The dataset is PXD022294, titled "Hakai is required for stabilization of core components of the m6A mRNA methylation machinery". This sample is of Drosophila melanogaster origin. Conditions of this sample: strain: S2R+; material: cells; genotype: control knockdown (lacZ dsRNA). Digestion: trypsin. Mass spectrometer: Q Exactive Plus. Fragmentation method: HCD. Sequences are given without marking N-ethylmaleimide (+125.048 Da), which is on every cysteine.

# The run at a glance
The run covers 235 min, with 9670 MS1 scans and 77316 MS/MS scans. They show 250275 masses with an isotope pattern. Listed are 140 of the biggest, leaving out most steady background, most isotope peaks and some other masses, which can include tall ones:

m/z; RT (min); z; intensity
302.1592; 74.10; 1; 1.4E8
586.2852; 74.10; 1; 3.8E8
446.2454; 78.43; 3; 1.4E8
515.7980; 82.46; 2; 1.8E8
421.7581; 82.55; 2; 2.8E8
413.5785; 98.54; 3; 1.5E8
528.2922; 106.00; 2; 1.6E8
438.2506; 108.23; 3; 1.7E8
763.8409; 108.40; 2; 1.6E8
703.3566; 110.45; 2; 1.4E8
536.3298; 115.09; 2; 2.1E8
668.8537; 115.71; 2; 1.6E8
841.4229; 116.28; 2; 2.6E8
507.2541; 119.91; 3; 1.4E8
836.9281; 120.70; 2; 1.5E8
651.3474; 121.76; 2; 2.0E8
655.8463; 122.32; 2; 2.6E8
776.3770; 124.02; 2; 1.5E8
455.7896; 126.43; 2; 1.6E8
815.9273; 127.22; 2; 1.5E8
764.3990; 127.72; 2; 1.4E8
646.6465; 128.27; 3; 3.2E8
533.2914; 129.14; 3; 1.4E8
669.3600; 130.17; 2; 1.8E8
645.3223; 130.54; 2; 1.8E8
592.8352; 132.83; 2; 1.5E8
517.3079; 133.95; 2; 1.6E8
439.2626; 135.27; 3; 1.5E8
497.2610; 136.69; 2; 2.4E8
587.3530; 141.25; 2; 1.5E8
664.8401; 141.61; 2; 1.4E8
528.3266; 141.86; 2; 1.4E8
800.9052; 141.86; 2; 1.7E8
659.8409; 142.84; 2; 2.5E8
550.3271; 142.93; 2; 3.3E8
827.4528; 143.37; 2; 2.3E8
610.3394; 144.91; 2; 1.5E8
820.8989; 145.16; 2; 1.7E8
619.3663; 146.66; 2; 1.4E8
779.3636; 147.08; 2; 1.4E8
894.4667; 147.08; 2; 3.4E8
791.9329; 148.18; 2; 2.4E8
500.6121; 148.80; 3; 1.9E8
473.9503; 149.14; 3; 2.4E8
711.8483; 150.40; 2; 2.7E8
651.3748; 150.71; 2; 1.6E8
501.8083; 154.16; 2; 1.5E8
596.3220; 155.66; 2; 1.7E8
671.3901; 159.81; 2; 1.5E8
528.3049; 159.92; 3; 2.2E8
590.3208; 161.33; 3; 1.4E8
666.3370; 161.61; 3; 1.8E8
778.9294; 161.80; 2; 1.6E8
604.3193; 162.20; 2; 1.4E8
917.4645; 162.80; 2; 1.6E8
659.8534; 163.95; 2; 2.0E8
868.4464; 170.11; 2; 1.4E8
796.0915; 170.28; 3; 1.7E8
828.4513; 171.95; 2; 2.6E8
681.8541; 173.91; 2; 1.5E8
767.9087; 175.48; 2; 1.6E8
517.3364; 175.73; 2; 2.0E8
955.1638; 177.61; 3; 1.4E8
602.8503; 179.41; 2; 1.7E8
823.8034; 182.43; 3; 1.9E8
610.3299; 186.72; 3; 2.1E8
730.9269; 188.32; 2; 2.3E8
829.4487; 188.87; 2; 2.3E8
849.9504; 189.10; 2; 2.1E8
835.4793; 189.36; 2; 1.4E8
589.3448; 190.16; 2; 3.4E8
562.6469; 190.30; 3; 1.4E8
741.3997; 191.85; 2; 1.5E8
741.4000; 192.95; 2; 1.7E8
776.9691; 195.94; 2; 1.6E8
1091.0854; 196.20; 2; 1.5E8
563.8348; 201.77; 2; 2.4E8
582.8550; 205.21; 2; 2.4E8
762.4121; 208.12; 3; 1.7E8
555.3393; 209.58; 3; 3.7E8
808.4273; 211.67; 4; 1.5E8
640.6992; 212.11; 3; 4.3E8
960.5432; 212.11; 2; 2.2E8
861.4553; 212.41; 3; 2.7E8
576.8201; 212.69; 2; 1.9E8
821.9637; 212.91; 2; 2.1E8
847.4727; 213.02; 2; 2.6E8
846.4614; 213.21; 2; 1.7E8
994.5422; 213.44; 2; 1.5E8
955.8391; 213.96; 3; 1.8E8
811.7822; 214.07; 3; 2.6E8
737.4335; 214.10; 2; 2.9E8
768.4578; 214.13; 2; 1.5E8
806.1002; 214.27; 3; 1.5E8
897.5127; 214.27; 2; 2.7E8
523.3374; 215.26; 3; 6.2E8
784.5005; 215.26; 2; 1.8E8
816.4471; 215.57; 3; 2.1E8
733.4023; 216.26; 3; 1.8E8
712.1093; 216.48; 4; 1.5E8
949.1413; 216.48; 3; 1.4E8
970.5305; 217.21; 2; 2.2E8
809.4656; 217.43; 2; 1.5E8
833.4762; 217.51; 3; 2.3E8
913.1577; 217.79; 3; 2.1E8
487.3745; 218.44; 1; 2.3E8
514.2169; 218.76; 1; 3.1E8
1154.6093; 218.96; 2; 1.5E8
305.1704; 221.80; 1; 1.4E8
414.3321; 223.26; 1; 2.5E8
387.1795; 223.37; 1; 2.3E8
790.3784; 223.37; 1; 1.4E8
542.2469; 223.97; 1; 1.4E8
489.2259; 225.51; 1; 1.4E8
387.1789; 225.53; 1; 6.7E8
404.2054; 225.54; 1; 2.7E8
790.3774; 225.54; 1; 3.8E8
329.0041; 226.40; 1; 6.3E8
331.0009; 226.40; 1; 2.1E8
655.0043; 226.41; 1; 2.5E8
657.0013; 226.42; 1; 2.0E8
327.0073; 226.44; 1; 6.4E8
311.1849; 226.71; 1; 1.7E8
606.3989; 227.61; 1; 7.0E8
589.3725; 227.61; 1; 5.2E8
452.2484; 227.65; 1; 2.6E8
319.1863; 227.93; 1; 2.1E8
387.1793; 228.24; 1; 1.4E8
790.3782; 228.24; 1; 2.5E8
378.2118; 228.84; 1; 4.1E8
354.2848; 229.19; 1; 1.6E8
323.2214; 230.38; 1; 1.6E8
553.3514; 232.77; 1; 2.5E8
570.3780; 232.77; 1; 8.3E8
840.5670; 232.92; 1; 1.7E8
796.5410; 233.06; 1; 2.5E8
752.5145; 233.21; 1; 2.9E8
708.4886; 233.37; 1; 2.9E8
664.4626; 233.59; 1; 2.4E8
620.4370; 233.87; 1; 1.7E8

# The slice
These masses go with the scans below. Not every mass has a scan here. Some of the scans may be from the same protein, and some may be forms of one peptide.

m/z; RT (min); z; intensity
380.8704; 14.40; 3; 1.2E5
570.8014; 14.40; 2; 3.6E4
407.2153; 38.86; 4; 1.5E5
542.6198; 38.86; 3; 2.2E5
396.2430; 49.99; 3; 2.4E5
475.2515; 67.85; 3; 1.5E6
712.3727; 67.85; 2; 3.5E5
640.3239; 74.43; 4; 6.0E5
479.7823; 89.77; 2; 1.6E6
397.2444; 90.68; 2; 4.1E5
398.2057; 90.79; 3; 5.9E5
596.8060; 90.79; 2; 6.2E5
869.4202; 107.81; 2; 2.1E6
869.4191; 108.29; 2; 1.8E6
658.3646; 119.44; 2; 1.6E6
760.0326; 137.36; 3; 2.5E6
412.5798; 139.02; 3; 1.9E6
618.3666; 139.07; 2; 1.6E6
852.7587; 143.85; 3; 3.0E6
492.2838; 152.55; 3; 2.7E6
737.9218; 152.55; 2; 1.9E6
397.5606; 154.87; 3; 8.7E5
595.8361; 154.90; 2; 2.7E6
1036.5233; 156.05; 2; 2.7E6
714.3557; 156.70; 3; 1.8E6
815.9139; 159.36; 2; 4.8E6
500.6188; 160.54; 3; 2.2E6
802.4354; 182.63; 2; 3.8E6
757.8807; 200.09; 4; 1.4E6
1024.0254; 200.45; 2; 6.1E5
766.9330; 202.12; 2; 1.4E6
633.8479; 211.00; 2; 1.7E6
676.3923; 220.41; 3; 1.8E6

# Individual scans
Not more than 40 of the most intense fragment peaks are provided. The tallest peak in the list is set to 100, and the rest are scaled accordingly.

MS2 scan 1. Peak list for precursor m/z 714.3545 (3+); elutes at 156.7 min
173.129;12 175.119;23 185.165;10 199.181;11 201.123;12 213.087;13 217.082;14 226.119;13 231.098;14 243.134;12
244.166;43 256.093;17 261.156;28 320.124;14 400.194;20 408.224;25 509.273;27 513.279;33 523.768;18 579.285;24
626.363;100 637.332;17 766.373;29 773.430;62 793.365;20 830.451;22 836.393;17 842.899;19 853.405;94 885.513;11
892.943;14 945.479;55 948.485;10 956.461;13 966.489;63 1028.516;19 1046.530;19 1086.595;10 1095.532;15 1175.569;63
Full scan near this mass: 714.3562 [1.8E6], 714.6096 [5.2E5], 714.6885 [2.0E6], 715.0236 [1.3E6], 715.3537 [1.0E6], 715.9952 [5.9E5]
Call: RQDLLFGDTELSEQTFNK 99%
From: Kinesin-like protein (Klp31E, Q9NGN7)
Ion assignments:
261.16,y2
408.22,y3
509.27,y4
637.33,y5
766.37,y6
853.41,y7
966.49,y8
1095.53,y9
400.19,b3
513.28,b4
626.36,b5
773.43,b6
830.45,b7
945.48,b8
1046.53,b9
523.77,b9++
1175.57,b10
948.49,y8-H2O
1028.52,b9-H2O
579.29,b10-H2O++
173.13,int. LS-CO
201.12,int. LS
213.09,int. TE-H2O
217.08,int. DT
231.10,int. TE
243.13,int. EL
320.12,int. FGD

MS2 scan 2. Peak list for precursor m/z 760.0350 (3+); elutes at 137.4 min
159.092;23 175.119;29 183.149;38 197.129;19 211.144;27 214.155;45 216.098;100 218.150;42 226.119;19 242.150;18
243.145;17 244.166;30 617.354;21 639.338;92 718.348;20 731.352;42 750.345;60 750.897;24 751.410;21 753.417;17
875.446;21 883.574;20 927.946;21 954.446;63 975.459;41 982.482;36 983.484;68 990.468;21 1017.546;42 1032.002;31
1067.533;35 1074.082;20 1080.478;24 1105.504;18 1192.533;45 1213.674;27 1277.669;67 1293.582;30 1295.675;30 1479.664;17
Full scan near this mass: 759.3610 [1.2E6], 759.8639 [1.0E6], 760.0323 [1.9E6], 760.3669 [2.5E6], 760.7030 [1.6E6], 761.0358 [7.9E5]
Call: TNLDLNKWTSDDNSDVEIAK 90%
From: Kinesin-like protein (Klp31E, Q9NGN7)
Ion assignments:
218.15,y2
875.45,y8
990.47,y9
1105.50,y10
1192.53,y11
1293.58,y12
1479.66,y13
975.46,y17++
1032.00,y18++
216.10,b2
750.35,b13-H2O++
159.09,imm. W

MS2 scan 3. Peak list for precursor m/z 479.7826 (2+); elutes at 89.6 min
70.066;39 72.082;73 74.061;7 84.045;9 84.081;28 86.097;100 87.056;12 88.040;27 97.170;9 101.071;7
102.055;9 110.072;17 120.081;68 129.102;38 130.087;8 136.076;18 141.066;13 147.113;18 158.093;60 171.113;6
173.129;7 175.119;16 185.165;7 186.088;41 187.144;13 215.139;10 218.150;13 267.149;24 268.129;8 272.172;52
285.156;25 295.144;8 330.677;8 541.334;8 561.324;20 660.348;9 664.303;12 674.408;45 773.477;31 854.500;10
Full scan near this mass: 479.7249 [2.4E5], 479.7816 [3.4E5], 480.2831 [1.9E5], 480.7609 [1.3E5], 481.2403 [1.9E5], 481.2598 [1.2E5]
Call: NAVLTLEAK 99%
From: Kinesin-like protein (Klp31E, Q9NGN7)
Ion assignments:
147.11,y1
218.15,y2
561.32,y5
674.41,y6
773.48,y7
186.09,b2
285.16,b3
129.10,y1-H2O
130.09,y1-NH3
268.13,b3-NH3
87.06,a1
158.09,a2
171.11,int. AV
187.14,int. LT-CO
215.14,int. LT
72.08,imm. V
74.06,imm. T
84.05,imm. E-H2O
84.08,imm. K-NH3
86.10,imm. L/I
102.06,imm. E

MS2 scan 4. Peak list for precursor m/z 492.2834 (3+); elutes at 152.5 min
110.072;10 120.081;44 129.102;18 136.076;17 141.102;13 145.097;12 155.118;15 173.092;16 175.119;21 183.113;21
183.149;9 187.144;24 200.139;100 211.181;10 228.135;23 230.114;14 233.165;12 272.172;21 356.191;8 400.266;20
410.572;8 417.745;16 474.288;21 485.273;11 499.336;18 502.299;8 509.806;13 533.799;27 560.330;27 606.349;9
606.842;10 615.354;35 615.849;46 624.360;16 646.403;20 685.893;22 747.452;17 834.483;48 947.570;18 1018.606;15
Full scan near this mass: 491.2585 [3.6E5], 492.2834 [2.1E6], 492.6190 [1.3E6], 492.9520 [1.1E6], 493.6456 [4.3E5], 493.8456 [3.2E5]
Call: NLQTALSTFVKPR 99%
From: GPI inositol-deacylase (PGAP1, Q9W495)
Ion assignments:
175.12,y1
272.17,y2
400.27,y3
499.34,y4
646.40,y5
747.45,y6
834.48,y7
417.75,y7++
947.57,y8
474.29,y8++
1018.61,y9
509.81,y9++
560.33,y10++
624.36,y11++
228.14,b2
356.19,b3
615.35,y11-H2O++
615.85,y11-NH3++
200.14,a2
145.10,int. TA-CO
173.09,int. TA
230.11,int. QT
120.08,imm. F

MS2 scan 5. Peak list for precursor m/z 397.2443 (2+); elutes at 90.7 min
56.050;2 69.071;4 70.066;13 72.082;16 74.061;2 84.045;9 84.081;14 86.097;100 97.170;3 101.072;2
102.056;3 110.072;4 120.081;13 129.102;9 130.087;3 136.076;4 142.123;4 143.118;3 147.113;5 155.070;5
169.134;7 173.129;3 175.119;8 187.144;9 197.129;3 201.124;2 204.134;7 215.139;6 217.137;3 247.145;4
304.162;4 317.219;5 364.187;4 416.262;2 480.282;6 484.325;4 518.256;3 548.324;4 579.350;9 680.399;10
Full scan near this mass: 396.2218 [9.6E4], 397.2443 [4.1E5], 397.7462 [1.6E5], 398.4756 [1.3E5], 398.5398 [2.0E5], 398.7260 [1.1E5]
Call: ITVYLGK 99%
From: Kurtz arrestin (krz, Q9V393)
Ion assignments:
147.11,y1
204.13,y2
317.22,y3
480.28,y4
579.35,y5
680.40,y6
215.14,b2
129.10,y1-H2O
130.09,y1-NH3
197.13,b2-H2O
187.14,a2
173.13,int. TV-CO
201.12,int. TV
364.19,int. TVY
72.08,imm. V
74.06,imm. T
84.08,imm. K-NH3
86.10,imm. L/I
136.08,imm. Y

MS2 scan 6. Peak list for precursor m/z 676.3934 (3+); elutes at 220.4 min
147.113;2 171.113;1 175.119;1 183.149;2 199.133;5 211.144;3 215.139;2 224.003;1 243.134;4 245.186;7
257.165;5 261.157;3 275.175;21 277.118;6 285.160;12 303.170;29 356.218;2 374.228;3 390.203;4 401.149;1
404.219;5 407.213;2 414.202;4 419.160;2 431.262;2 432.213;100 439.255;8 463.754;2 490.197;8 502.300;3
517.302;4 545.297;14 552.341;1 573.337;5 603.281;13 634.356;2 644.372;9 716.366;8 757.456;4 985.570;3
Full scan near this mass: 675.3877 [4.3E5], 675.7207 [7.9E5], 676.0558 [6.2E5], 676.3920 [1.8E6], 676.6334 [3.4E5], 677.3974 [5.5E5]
Call: unknown

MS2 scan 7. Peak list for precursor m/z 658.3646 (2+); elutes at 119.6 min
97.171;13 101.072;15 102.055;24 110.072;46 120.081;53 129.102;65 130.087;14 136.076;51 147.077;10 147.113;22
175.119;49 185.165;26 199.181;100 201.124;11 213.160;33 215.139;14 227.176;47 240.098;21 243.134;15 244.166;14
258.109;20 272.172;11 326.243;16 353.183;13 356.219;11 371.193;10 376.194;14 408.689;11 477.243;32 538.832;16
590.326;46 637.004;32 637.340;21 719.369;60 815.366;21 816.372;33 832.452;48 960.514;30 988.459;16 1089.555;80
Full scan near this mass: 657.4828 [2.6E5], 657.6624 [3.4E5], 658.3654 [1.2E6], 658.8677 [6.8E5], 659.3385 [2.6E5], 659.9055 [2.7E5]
Call: LIEQLELTNSR 99%
From: Kinesin-like protein (Klp31E, Q9NGN7)
Ion assignments:
175.12,y1
376.19,y3
477.24,y4
590.33,y5
719.37,y6
832.45,y7
960.51,y8
1089.56,y9
227.18,b2
356.22,b3
199.18,a2
215.14,int. LT
240.10,int. EQ-H2O
243.13,int. IE
258.11,int. EQ
353.18,int. IEQ-H2O
371.19,int. IEQ
101.07,imm. Q
102.06,imm. E

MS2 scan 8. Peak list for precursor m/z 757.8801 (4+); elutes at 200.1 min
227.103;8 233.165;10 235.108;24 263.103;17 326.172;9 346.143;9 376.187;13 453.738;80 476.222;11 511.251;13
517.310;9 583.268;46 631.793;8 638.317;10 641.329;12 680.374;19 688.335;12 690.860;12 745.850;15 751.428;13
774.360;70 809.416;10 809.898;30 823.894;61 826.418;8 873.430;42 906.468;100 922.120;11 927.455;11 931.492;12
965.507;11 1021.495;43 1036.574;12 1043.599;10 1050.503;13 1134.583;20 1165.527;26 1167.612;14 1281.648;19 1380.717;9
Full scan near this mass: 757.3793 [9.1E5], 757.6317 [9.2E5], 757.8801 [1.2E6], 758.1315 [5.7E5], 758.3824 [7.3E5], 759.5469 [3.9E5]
Call: DFVDHVTHVDPIDGVVFIDPEYVKDR via the M+2 peak 99%
From: Kurtz arrestin (krz, Q9V393)
Ion assignments:
517.31,y4
680.37,y5
809.42,y6
906.47,y7
453.74,y7++
1021.50,y8
511.25,y8++
1134.58,y9
1281.65,y10
641.33,y10++
1380.72,y11
690.86,y11++
826.42,y14++
931.49,y16++
263.10,b2
476.22,b8++
1050.50,b9
1165.53,b10
583.27,b10++
631.79,b11++
688.34,b12++
745.85,b13++
774.36,b14++
823.89,b15++
873.43,b16++
235.11,a2
227.10,int. PE
326.17,int. DPI
376.19,int. FID

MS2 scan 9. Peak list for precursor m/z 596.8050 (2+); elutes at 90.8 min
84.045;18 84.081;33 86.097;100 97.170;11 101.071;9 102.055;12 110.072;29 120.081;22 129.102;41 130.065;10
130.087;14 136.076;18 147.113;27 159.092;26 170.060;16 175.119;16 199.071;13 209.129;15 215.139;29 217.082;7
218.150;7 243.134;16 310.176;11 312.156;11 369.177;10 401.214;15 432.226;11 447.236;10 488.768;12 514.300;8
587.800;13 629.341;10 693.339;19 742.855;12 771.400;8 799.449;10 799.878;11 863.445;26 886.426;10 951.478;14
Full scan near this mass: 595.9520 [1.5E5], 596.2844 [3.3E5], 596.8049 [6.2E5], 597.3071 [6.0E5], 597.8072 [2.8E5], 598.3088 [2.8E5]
Call: ESLGIM[+15.9949]VHYK 99%
From: Kurtz arrestin (krz, Q9V393)
Ion assignments:
147.11,y1
310.18,y2
447.24,y3
693.34,y5
863.45,y7
432.23,y7++
488.77,y8++
217.08,b2
129.10,y1-H2O
130.09,y1-NH3
629.34,y5-CH4SO
799.45,y7-CH4SO
199.07,b2-H2O
312.16,b3-H2O
369.18,b4-H2O
102.06,a1
587.80,precursor-H2O++
84.05,imm. E-H2O
84.08,imm. K-NH3
86.10,imm. L/I
110.07,imm. H
136.08,imm. Y
Probably co-isolated: ASFDEQLPER, charge 2, m/z 596.29; its peaks: y1 175.12, y3 401.21, y4 514.30, y6 771.40, y7 886.43

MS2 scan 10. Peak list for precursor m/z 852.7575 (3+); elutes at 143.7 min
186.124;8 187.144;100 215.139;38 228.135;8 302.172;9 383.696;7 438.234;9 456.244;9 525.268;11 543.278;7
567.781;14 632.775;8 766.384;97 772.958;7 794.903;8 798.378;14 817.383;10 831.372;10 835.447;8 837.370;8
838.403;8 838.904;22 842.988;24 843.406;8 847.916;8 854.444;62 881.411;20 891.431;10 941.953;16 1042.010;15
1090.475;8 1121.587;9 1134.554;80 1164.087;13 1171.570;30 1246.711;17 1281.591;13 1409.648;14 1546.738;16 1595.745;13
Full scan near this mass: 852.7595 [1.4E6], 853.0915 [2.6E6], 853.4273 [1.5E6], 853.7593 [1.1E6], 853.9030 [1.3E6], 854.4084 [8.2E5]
Call: TISTASLTSVSVQM[+15.9949]PGVDPHDIER 99%
From: LD47671p (Dmel\CG9536, Q9VMD2)
Ion assignments:
766.38,y6
383.70,y6++
881.41,y7
1134.55,y10
567.78,y10++
1281.59,y11
1409.65,y12
1595.75,y14
798.38,y14++
847.92,y15++
891.43,y16++
941.95,y17++
1042.01,y19++
1171.57,y22++
215.14,b2
302.17,b3
838.90,y15-H2O++
456.24,b5-H2O
543.28,b6-H2O
187.14,a2
228.14,int. VQ

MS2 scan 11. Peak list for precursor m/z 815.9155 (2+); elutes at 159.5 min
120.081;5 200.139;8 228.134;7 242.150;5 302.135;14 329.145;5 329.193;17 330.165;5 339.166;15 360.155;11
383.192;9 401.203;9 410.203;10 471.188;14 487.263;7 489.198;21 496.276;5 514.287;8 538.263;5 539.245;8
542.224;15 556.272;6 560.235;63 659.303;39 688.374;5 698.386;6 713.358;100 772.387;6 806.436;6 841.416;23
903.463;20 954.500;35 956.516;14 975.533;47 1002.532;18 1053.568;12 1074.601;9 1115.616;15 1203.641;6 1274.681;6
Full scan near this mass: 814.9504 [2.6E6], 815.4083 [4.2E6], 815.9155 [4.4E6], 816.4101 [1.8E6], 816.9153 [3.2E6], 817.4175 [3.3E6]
Call: no reliable match
A peptide near this m/z would explain some peaks: ALSEILVNTANSAVAR, charge 2, m/z 814.95; its peaks: b4 401.20, b5 514.29, y7 688.37, y9 903.46, y10 1002.53, y11 1115.62

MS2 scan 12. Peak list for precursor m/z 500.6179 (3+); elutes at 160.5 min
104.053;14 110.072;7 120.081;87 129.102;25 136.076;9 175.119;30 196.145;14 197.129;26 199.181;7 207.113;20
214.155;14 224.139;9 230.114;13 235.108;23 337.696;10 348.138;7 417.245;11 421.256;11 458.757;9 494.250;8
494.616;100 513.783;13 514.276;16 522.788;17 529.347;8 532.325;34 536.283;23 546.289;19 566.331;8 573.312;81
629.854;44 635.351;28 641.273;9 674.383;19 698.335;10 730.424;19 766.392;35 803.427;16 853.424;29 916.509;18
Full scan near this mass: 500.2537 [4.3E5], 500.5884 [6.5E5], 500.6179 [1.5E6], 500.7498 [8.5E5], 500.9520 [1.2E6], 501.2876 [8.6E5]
Call: QLITQLEKELER 99%
From: Kinesin-like protein (Klp31E, Q9NGN7)
Ion assignments:
175.12,y1
417.25,y3
546.29,y4
674.38,y5
337.70,y5++
803.43,y6
916.51,y7
458.76,y7++
522.79,y8++
573.31,y9++
629.85,y10++
513.78,y8-H2O++
514.28,y8-NH3++
224.14,b2-H2O
566.33,b5-H2O
214.16,a2
494.62,precursor-H2O+++
230.11,int. TQ
Probably co-isolated: FSMVDFVR, charge 2, m/z 500.75; its peaks: b2 235.11, y3 421.26, y4 536.28, y5 635.35, y6 766.39, y7 853.42

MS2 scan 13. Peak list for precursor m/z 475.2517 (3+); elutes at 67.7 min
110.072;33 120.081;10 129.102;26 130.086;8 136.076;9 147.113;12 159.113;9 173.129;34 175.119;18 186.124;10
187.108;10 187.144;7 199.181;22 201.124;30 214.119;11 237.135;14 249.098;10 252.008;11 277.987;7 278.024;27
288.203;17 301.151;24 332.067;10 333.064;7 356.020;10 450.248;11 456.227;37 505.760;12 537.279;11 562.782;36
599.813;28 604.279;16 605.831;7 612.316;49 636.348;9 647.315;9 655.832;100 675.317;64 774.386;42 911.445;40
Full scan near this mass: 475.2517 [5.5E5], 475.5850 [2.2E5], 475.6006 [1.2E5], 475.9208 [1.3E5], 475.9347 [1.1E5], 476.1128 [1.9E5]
Call: ISVNVHVANNSNR 99%
From: Kurtz arrestin (krz, Q9V393)
Ion assignments:
175.12,y1
604.28,y5
675.32,y6
774.39,y7
911.45,y8
456.23,y8++
505.76,y9++
562.78,y10++
612.32,y11++
655.83,y12++
201.12,b2
647.32,y12-NH3++
173.13,a2
159.11,int. SV-CO
186.12,int. VN-CO
187.11,int. SV
214.12,int. VN
237.14,int. VH
301.15,int. SVN
450.25,int. VNVH
110.07,imm. H

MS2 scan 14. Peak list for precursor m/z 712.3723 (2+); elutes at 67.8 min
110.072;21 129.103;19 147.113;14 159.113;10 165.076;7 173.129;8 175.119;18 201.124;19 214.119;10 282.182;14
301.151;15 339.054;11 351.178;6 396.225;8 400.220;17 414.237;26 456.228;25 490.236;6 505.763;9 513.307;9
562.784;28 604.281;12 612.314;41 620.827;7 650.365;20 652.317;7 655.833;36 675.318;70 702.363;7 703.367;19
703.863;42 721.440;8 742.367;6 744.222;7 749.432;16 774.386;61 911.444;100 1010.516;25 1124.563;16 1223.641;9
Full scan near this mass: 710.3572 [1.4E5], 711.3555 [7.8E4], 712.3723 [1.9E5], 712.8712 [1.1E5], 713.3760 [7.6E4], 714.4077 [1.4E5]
The same neutral mass as scan 13, in a different charge state and at about the same time. The peaks in common include scan 13's y6, y7, y8, y8++, y9++, y10++, y11++ and y12++.
Call: ISVNVHVANNSNR 99%
From: Kurtz arrestin (krz, Q9V393)
Ion assignments:
175.12,y1
490.24,y4
604.28,y5
675.32,y6
774.39,y7
911.44,y8
456.23,y8++
1010.52,y9
505.76,y9++
1124.56,y10
562.78,y10++
612.31,y11++
655.83,y12++
201.12,b2
414.24,b4
513.31,b5
650.37,b6
749.43,b7
282.18,b3-H2O
396.23,b4-H2O
173.13,a2
721.44,a7
703.37,precursor-H2O++
703.86,precursor-NH3++
214.12,int. VN
301.15,int. SVN
351.18,int. NVH
400.22,int. SVNV
110.07,imm. H

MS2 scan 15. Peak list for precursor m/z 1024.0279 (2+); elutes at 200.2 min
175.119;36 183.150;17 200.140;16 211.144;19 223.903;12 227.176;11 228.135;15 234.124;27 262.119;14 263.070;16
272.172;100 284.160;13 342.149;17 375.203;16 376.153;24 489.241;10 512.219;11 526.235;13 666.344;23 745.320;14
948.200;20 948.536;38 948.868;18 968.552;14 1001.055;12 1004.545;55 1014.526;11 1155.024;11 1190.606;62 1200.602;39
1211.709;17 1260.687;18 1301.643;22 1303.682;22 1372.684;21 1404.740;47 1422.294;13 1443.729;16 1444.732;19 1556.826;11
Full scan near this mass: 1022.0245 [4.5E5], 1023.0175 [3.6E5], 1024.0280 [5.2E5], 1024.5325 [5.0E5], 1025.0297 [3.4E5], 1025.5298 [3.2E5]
Call: ICTTVTLGEPQIFLGSDK 90%
From: Kinesin-like protein (Klp31E, Q9NGN7)
Ion assignments:
666.34,y6
1004.55,y9
1190.61,y11
1303.68,y12
1404.74,y13
342.15,b2
526.24,b4-H2O
Probably co-isolated: DM[+15.9949]LLLAATPEDQSLWVAR, charge 2, m/z 1023.02; its peaks: y1 175.12, b2 263.07, b3 376.15, b4 489.24, y10 1200.60, y11 1301.64, y12 1372.68, y13 1443.73

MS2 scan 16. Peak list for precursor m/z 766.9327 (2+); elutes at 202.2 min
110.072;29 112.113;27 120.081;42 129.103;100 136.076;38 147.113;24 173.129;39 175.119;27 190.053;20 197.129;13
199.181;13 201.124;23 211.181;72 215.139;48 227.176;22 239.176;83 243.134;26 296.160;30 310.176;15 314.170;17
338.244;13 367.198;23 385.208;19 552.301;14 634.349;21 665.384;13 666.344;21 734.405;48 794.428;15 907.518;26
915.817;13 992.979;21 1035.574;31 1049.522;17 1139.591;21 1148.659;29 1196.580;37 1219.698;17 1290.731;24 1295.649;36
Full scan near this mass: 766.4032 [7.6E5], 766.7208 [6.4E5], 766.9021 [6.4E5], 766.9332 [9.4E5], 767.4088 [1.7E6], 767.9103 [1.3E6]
Call: EIAALQLELLEYK 99%
From: Kinesin-like protein (Klp31E, Q9NGN7)
Ion assignments:
147.11,y1
310.18,y2
552.30,y4
665.38,y5
794.43,y6
907.52,y7
1035.57,y8
1148.66,y9
1219.70,y10
1290.73,y11
243.13,b2
314.17,b3
385.21,b4
129.10,y1-H2O
296.16,b3-H2O
367.20,b4-H2O
215.14,a2
136.08,imm. Y

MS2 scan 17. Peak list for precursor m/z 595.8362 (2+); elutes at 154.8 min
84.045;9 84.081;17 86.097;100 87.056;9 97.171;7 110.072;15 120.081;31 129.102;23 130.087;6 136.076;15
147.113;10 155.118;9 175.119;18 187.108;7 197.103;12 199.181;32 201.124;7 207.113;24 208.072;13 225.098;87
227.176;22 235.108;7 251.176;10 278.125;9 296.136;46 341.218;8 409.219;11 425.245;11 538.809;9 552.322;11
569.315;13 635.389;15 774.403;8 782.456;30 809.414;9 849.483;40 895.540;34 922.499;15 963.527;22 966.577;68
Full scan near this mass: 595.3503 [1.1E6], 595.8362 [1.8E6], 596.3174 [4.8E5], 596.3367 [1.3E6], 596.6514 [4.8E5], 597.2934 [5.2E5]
Call: SHALFTIFVR 99%
From: Kinesin-like protein (Klp31E, Q9NGN7)
Ion assignments:
175.12,y1
635.39,y5
782.46,y6
895.54,y7
966.58,y8
552.32,y9++
225.10,b2
296.14,b3
409.22,b4
278.13,b3-H2O
197.10,a2
86.10,imm. L/I
110.07,imm. H
120.08,imm. F

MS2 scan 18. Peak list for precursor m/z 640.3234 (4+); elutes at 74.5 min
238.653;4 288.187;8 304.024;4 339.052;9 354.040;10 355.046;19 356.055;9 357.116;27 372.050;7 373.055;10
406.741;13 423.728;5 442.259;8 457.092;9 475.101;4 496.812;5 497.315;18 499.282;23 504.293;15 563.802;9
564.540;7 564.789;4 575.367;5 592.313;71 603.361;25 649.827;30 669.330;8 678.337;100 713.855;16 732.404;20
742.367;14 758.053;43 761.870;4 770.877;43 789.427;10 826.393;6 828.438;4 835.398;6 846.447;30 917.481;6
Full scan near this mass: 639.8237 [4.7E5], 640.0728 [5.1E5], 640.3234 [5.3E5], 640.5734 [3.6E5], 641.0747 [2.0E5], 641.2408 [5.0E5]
Call: no peptide assigned

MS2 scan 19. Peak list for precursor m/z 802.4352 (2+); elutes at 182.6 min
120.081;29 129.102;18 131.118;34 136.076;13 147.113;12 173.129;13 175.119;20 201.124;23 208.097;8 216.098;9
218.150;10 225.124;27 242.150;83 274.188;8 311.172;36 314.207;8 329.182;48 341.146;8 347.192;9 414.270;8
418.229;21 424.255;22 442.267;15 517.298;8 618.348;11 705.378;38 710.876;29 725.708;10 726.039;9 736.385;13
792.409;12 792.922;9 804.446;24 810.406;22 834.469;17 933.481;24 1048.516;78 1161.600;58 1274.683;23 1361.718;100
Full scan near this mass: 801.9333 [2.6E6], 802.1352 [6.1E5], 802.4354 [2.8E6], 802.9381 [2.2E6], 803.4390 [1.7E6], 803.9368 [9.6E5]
Call: IQSLLDEVSTVAEAK via the M+1 peak 99%
From: Kinesin-like protein (Klp31E, Q9NGN7)
Ion assignments:
147.11,y1
218.15,y2
347.19,y3
418.23,y4
517.30,y5
618.35,y6
705.38,y7
804.45,y8
933.48,y9
1048.52,y10
1161.60,y11
1274.68,y12
1361.72,y13
242.15,b2
329.18,b3
442.27,b4
129.10,y1-H2O
201.12,y2-NH3
736.39,y14-H2O++
225.12,b2-NH3
311.17,b3-H2O
424.26,b4-H2O
414.27,a4
792.92,precursor-H2O++
216.10,int. QS
314.21,int. SLL

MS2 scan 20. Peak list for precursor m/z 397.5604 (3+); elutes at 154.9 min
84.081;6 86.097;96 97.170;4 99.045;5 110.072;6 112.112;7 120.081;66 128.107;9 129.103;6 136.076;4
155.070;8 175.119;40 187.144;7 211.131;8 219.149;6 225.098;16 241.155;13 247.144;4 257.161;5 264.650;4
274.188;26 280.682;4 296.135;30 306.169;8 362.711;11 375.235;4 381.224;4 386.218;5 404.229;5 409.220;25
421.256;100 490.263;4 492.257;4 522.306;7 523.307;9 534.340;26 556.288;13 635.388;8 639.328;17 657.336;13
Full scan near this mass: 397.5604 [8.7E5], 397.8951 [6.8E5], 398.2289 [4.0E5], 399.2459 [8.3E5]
Same neutral mass as scan 17, at another charge and at about the same time. Recurring here: that scan's b2, b3, b4, y1 and y5.
Call: SHALFTIFVR 99%
From: Kinesin-like protein (Klp31E, Q9NGN7)
Ion assignments:
175.12,y1
274.19,y2
421.26,y3
211.13,y3++
534.34,y4
635.39,y5
225.10,b2
296.14,b3
409.22,b4
556.29,b5
657.34,b6
257.16,y2-NH3
404.23,y3-NH3
639.33,b6-H2O
381.22,a4
219.15,int. FV-CO
247.14,int. FV
86.10,imm. L/I
110.07,imm. H
120.08,imm. F

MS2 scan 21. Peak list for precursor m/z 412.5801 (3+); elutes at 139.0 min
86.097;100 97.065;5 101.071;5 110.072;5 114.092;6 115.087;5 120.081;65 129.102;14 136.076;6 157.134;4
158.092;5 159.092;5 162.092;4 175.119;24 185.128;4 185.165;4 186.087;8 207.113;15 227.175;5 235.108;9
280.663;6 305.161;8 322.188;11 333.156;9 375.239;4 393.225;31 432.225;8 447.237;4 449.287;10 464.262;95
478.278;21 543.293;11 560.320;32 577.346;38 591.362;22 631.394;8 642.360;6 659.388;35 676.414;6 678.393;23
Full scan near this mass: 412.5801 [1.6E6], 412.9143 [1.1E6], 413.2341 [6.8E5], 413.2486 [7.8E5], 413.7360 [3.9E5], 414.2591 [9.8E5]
Call: KVFGQVLAAFR 99%
From: Kurtz arrestin (krz, Q9V393)
Ion assignments:
175.12,y1
322.19,y2
393.23,y3
464.26,y4
577.35,y5
676.41,y6
375.24,b3
560.32,b5
280.66,b5++
659.39,b6
158.09,y1-NH3
305.16,y2-NH3
447.24,y4-NH3
543.29,b5-NH3
642.36,b6-NH3
631.39,a6
157.13,int. LA-CO
185.13,int. LA
186.09,int. GQ
333.16,int. FGQ
432.23,int. VFGQ
86.10,imm. L/I
101.07,imm. Q
120.08,imm. F

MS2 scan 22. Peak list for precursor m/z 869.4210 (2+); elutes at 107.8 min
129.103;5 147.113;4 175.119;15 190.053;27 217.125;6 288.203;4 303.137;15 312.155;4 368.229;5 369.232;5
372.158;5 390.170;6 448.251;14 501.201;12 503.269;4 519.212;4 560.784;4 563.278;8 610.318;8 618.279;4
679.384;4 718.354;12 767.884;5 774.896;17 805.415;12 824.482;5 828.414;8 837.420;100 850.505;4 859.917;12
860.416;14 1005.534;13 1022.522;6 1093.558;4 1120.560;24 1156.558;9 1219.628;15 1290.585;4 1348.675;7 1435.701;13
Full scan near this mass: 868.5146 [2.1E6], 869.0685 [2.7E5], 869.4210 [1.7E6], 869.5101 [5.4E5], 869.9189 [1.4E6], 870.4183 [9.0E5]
Call: [+42.0106]-M[+15.9949]ISEVDSINKDSSVR 99%
From: Kinesin-like protein (Klp31E, Q9NGN7)
Ion assignments:
175.12,y1
448.25,y4
563.28,y5
805.42,y7
1005.53,y9
503.27,y9++
1120.56,y10
560.78,y10++
1219.63,y11
610.32,y11++
1348.68,y12
1435.70,y13
718.35,y13++
774.90,y14++
190.05,b1
303.14,b2
390.17,b3
519.21,b4
618.28,b5
1290.59,b11
372.16,b3-H2O
501.20,b4-H2O
837.42,precursor-CH4SO++
860.42,precursor-H2O++

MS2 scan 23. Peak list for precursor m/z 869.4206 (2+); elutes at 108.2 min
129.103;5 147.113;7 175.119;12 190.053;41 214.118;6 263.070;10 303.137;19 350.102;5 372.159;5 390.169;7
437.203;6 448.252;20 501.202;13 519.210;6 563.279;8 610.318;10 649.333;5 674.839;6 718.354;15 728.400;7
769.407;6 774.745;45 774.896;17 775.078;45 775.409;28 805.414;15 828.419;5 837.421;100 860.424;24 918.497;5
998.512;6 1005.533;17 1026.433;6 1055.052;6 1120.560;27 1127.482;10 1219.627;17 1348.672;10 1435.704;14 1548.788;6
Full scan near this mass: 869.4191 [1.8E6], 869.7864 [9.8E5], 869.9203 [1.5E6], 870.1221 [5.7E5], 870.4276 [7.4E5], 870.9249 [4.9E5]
The same precursor as scan 22 and at about the same time. The peaks in common include scan 22's y9, y10, y11, y11++, y12, y13, y13++ and y14++.
Call: [+42.0106]-M[+15.9949]ISEVDSINKDSSVR 99%
From: Kinesin-like protein (Klp31E, Q9NGN7)
Ion assignments:
175.12,y1
448.25,y4
563.28,y5
805.41,y7
918.50,y8
1005.53,y9
1120.56,y10
1219.63,y11
610.32,y11++
1348.67,y12
674.84,y12++
1435.70,y13
718.35,y13++
1548.79,y14
774.90,y14++
190.05,b1
303.14,b2
390.17,b3
519.21,b4
372.16,b3-H2O
501.20,b4-H2O
837.42,precursor-CH4SO++

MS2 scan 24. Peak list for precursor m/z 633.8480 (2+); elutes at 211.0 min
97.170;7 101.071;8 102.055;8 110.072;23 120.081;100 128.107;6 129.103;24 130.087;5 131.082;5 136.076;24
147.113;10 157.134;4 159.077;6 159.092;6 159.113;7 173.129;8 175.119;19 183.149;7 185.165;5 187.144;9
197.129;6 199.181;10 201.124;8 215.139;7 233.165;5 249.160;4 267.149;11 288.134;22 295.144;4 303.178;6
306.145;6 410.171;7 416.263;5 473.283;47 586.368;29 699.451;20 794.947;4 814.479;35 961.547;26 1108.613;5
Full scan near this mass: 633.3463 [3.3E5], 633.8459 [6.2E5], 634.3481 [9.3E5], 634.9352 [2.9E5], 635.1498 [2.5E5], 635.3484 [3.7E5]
Call: GTFFDLIGLQR 99%
From: GPI inositol-deacylase (PGAP1, Q9W495)
Ion assignments:
175.12,y1
303.18,y2
416.26,y3
473.28,y4
586.37,y5
699.45,y6
814.48,y7
961.55,y8
1108.61,y9
159.08,b2
306.15,b3
288.13,b3-H2O
131.08,a2
267.15,int. FF-CO
295.14,int. FF
410.17,int. FFD
101.07,imm. Q
120.08,imm. F

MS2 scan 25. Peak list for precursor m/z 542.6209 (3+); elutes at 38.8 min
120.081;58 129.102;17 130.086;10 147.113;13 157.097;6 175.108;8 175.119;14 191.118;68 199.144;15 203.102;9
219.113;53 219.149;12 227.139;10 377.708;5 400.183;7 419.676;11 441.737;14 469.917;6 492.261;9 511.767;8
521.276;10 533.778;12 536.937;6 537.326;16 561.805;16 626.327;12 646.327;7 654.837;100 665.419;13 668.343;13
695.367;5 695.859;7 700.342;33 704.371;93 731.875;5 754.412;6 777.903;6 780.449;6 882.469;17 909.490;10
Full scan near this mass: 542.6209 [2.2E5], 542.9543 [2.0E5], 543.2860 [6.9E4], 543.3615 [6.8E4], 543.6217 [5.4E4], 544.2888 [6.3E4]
Call: AFVGENVEDKPHKR 90%
From: Kurtz arrestin (krz, Q9V393)
Ion assignments:
175.12,y1
537.33,y4
665.42,y5
780.45,y6
909.49,y7
561.81,y9++
626.33,y10++
654.84,y11++
704.37,y12++
469.92,y12+++
777.90,y13++
219.11,b2
646.33,y11-NH3++
695.37,y12-H2O++
695.86,y12-NH3++
191.12,a2
536.94,precursor-NH3+++
129.10,int. VG-CO
157.10,int. VG
400.18,int. VGEN
120.08,imm. F

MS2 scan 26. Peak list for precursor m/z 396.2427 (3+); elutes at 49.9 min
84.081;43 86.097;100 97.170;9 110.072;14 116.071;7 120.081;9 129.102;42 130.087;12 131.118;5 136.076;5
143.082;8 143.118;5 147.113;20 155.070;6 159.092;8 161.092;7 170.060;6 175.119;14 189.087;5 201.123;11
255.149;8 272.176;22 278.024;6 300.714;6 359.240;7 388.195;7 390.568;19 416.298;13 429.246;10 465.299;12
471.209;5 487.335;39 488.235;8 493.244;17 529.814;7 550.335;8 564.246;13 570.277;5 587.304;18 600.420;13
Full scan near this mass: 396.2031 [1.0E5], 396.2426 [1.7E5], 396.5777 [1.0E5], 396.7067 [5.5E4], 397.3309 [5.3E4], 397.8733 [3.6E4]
Call: KTEEVIALRK 99%
From: Kinesin-like protein (Klp31E, Q9NGN7)
Ion assignments:
147.11,y1
416.30,y3
487.34,y4
600.42,y5
300.71,y5++
529.81,y9++
488.24,b4
587.30,b5
129.10,y1-H2O
130.09,y1-NH3
471.21,b4-NH3
570.28,b5-NH3
390.57,precursor-NH3+++
84.08,imm. K-NH3
86.10,imm. L/I

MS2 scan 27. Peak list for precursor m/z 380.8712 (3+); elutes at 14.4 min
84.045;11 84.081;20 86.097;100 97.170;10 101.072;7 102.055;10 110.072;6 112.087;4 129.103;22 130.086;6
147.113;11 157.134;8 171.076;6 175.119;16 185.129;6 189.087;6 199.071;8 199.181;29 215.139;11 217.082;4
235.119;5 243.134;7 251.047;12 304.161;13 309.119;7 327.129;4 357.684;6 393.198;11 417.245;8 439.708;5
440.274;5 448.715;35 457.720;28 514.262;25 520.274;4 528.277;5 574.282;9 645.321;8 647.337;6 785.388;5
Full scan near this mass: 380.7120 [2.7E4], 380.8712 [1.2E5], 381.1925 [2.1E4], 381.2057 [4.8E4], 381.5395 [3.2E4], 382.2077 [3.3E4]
Call: LIESEEHRK 99%
From: Kinesin-like protein (Klp31E, Q9NGN7)
Ion assignments:
147.11,y1
440.27,y3
785.39,y6
393.20,y6++
457.72,y7++
514.26,y8++
129.10,y1-H2O
130.09,y1-NH3
448.72,y7-H2O++
199.18,a2
189.09,int. ES-CO
199.07,int. ES-H2O
215.14,int. IE-CO
217.08,int. ES
243.13,int. IE
84.05,imm. E-H2O
84.08,imm. K-NH3
86.10,imm. L/I
102.06,imm. E
110.07,imm. H
112.09,imm. R-NH3

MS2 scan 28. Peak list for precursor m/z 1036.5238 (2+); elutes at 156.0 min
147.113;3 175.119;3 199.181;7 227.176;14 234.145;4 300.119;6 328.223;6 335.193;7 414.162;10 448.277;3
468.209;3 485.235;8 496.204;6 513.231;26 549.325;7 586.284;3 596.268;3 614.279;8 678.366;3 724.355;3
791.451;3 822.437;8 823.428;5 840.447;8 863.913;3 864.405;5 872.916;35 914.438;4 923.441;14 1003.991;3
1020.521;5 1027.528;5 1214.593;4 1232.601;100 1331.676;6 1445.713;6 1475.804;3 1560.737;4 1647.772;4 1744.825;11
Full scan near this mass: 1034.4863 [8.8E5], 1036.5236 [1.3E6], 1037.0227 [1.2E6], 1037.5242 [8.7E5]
Call: LLTPSDNVPDNDLETLTSK 99%
From: Kinesin-like protein (Klp31E, Q9NGN7)
Ion assignments:
147.11,y1
234.15,y2
335.19,y3
448.28,y4
549.33,y5
678.37,y6
791.45,y7
1020.52,y9
1232.60,y11
1331.68,y12
1445.71,y13
1560.74,y14
1647.77,y15
1744.83,y16
872.92,y16++
923.44,y17++
227.18,b2
328.22,b3
840.45,b8
1214.59,y11-H2O
863.91,y16-H2O++
864.41,y16-NH3++
914.44,y17-H2O++
724.36,b7-NH3
822.44,b8-H2O
823.43,b8-NH3
199.18,a2
1027.53,precursor-H2O++
300.12,int. PSD
414.16,int. PSDN
513.23,int. PSDNV

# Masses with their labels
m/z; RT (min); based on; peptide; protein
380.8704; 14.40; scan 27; LIESEEHRK; Klp31E
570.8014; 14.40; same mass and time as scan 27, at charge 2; LIESEEHRK; Klp31E
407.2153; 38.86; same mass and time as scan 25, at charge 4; AFVGENVEDKPHKR; krz
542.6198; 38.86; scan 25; AFVGENVEDKPHKR; krz
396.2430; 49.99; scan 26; KTEEVIALRK; Klp31E
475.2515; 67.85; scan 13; ISVNVHVANNSNR; krz
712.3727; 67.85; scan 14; ISVNVHVANNSNR; krz
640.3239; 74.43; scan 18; no label; -
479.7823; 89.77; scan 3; NAVLTLEAK; Klp31E
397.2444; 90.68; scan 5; ITVYLGK; krz
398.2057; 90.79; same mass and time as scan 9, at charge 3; ESLGIM[+15.9949]VHYK; krz
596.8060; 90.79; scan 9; ESLGIM[+15.9949]VHYK; krz
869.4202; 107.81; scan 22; [+42.0106]-M[+15.9949]ISEVDSINKDSSVR; Klp31E
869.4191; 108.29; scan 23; [+42.0106]-M[+15.9949]ISEVDSINKDSSVR; Klp31E
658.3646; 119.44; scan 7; LIEQLELTNSR; Klp31E
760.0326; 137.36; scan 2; TNLDLNKWTSDDNSDVEIAK; Klp31E
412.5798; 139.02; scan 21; KVFGQVLAAFR; krz
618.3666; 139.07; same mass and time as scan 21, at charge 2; KVFGQVLAAFR; krz
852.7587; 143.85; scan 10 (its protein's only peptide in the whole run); TISTASLTSVSVQM[+15.9949]PGVDPHDIER; LD47671p (Q9VMD2) (rests on one peptide)
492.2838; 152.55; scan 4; NLQTALSTFVKPR; PGAP1
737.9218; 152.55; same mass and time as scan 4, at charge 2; NLQTALSTFVKPR; PGAP1
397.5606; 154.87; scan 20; SHALFTIFVR; Klp31E
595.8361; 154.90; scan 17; SHALFTIFVR; Klp31E
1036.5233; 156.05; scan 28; LLTPSDNVPDNDLETLTSK; Klp31E
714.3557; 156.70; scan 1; RQDLLFGDTELSEQTFNK; Klp31E
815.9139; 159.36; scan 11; no label; -
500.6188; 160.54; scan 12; QLITQLEKELER; Klp31E
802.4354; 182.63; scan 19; IQSLLDEVSTVAEAK via the M+1 peak; Klp31E
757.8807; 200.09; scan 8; DFVDHVTHVDPIDGVVFIDPEYVKDR via the M+2 peak; krz
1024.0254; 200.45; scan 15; ICTTVTLGEPQIFLGSDK; Klp31E
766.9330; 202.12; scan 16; EIAALQLELLEYK; Klp31E
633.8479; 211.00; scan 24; GTFFDLIGLQR; PGAP1
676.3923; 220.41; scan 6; no label; -

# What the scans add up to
- Scans 1, 2, 3, 7, 12, 15, 16, 17, 19, 20, 22, 23, 26, 27 and 28: 13 peptides of Kinesin-like protein (Klp31E, Q9NGN7). These scans cover residues 1-15, 34-51, 230-239, 243-261, 384-396, 450-469, 485-493, 576-586, 724-732, 743-752, 800-811, 880-894 and 1029-1046 of its 1048 residues.
- Scans 4 and 24: 2 peptides of GPI inositol-deacylase (PGAP1, Q9W495). These scans cover residues 343-355 and 388-398 of its 980 residues.
- Scans 5, 8, 9, 13, 14, 21 and 25: 6 peptides of Kurtz arrestin (krz, Q9V393). These scans cover residues 59-65, 67-103, 188-201, 254-266 and 355-364 of its 470 residues.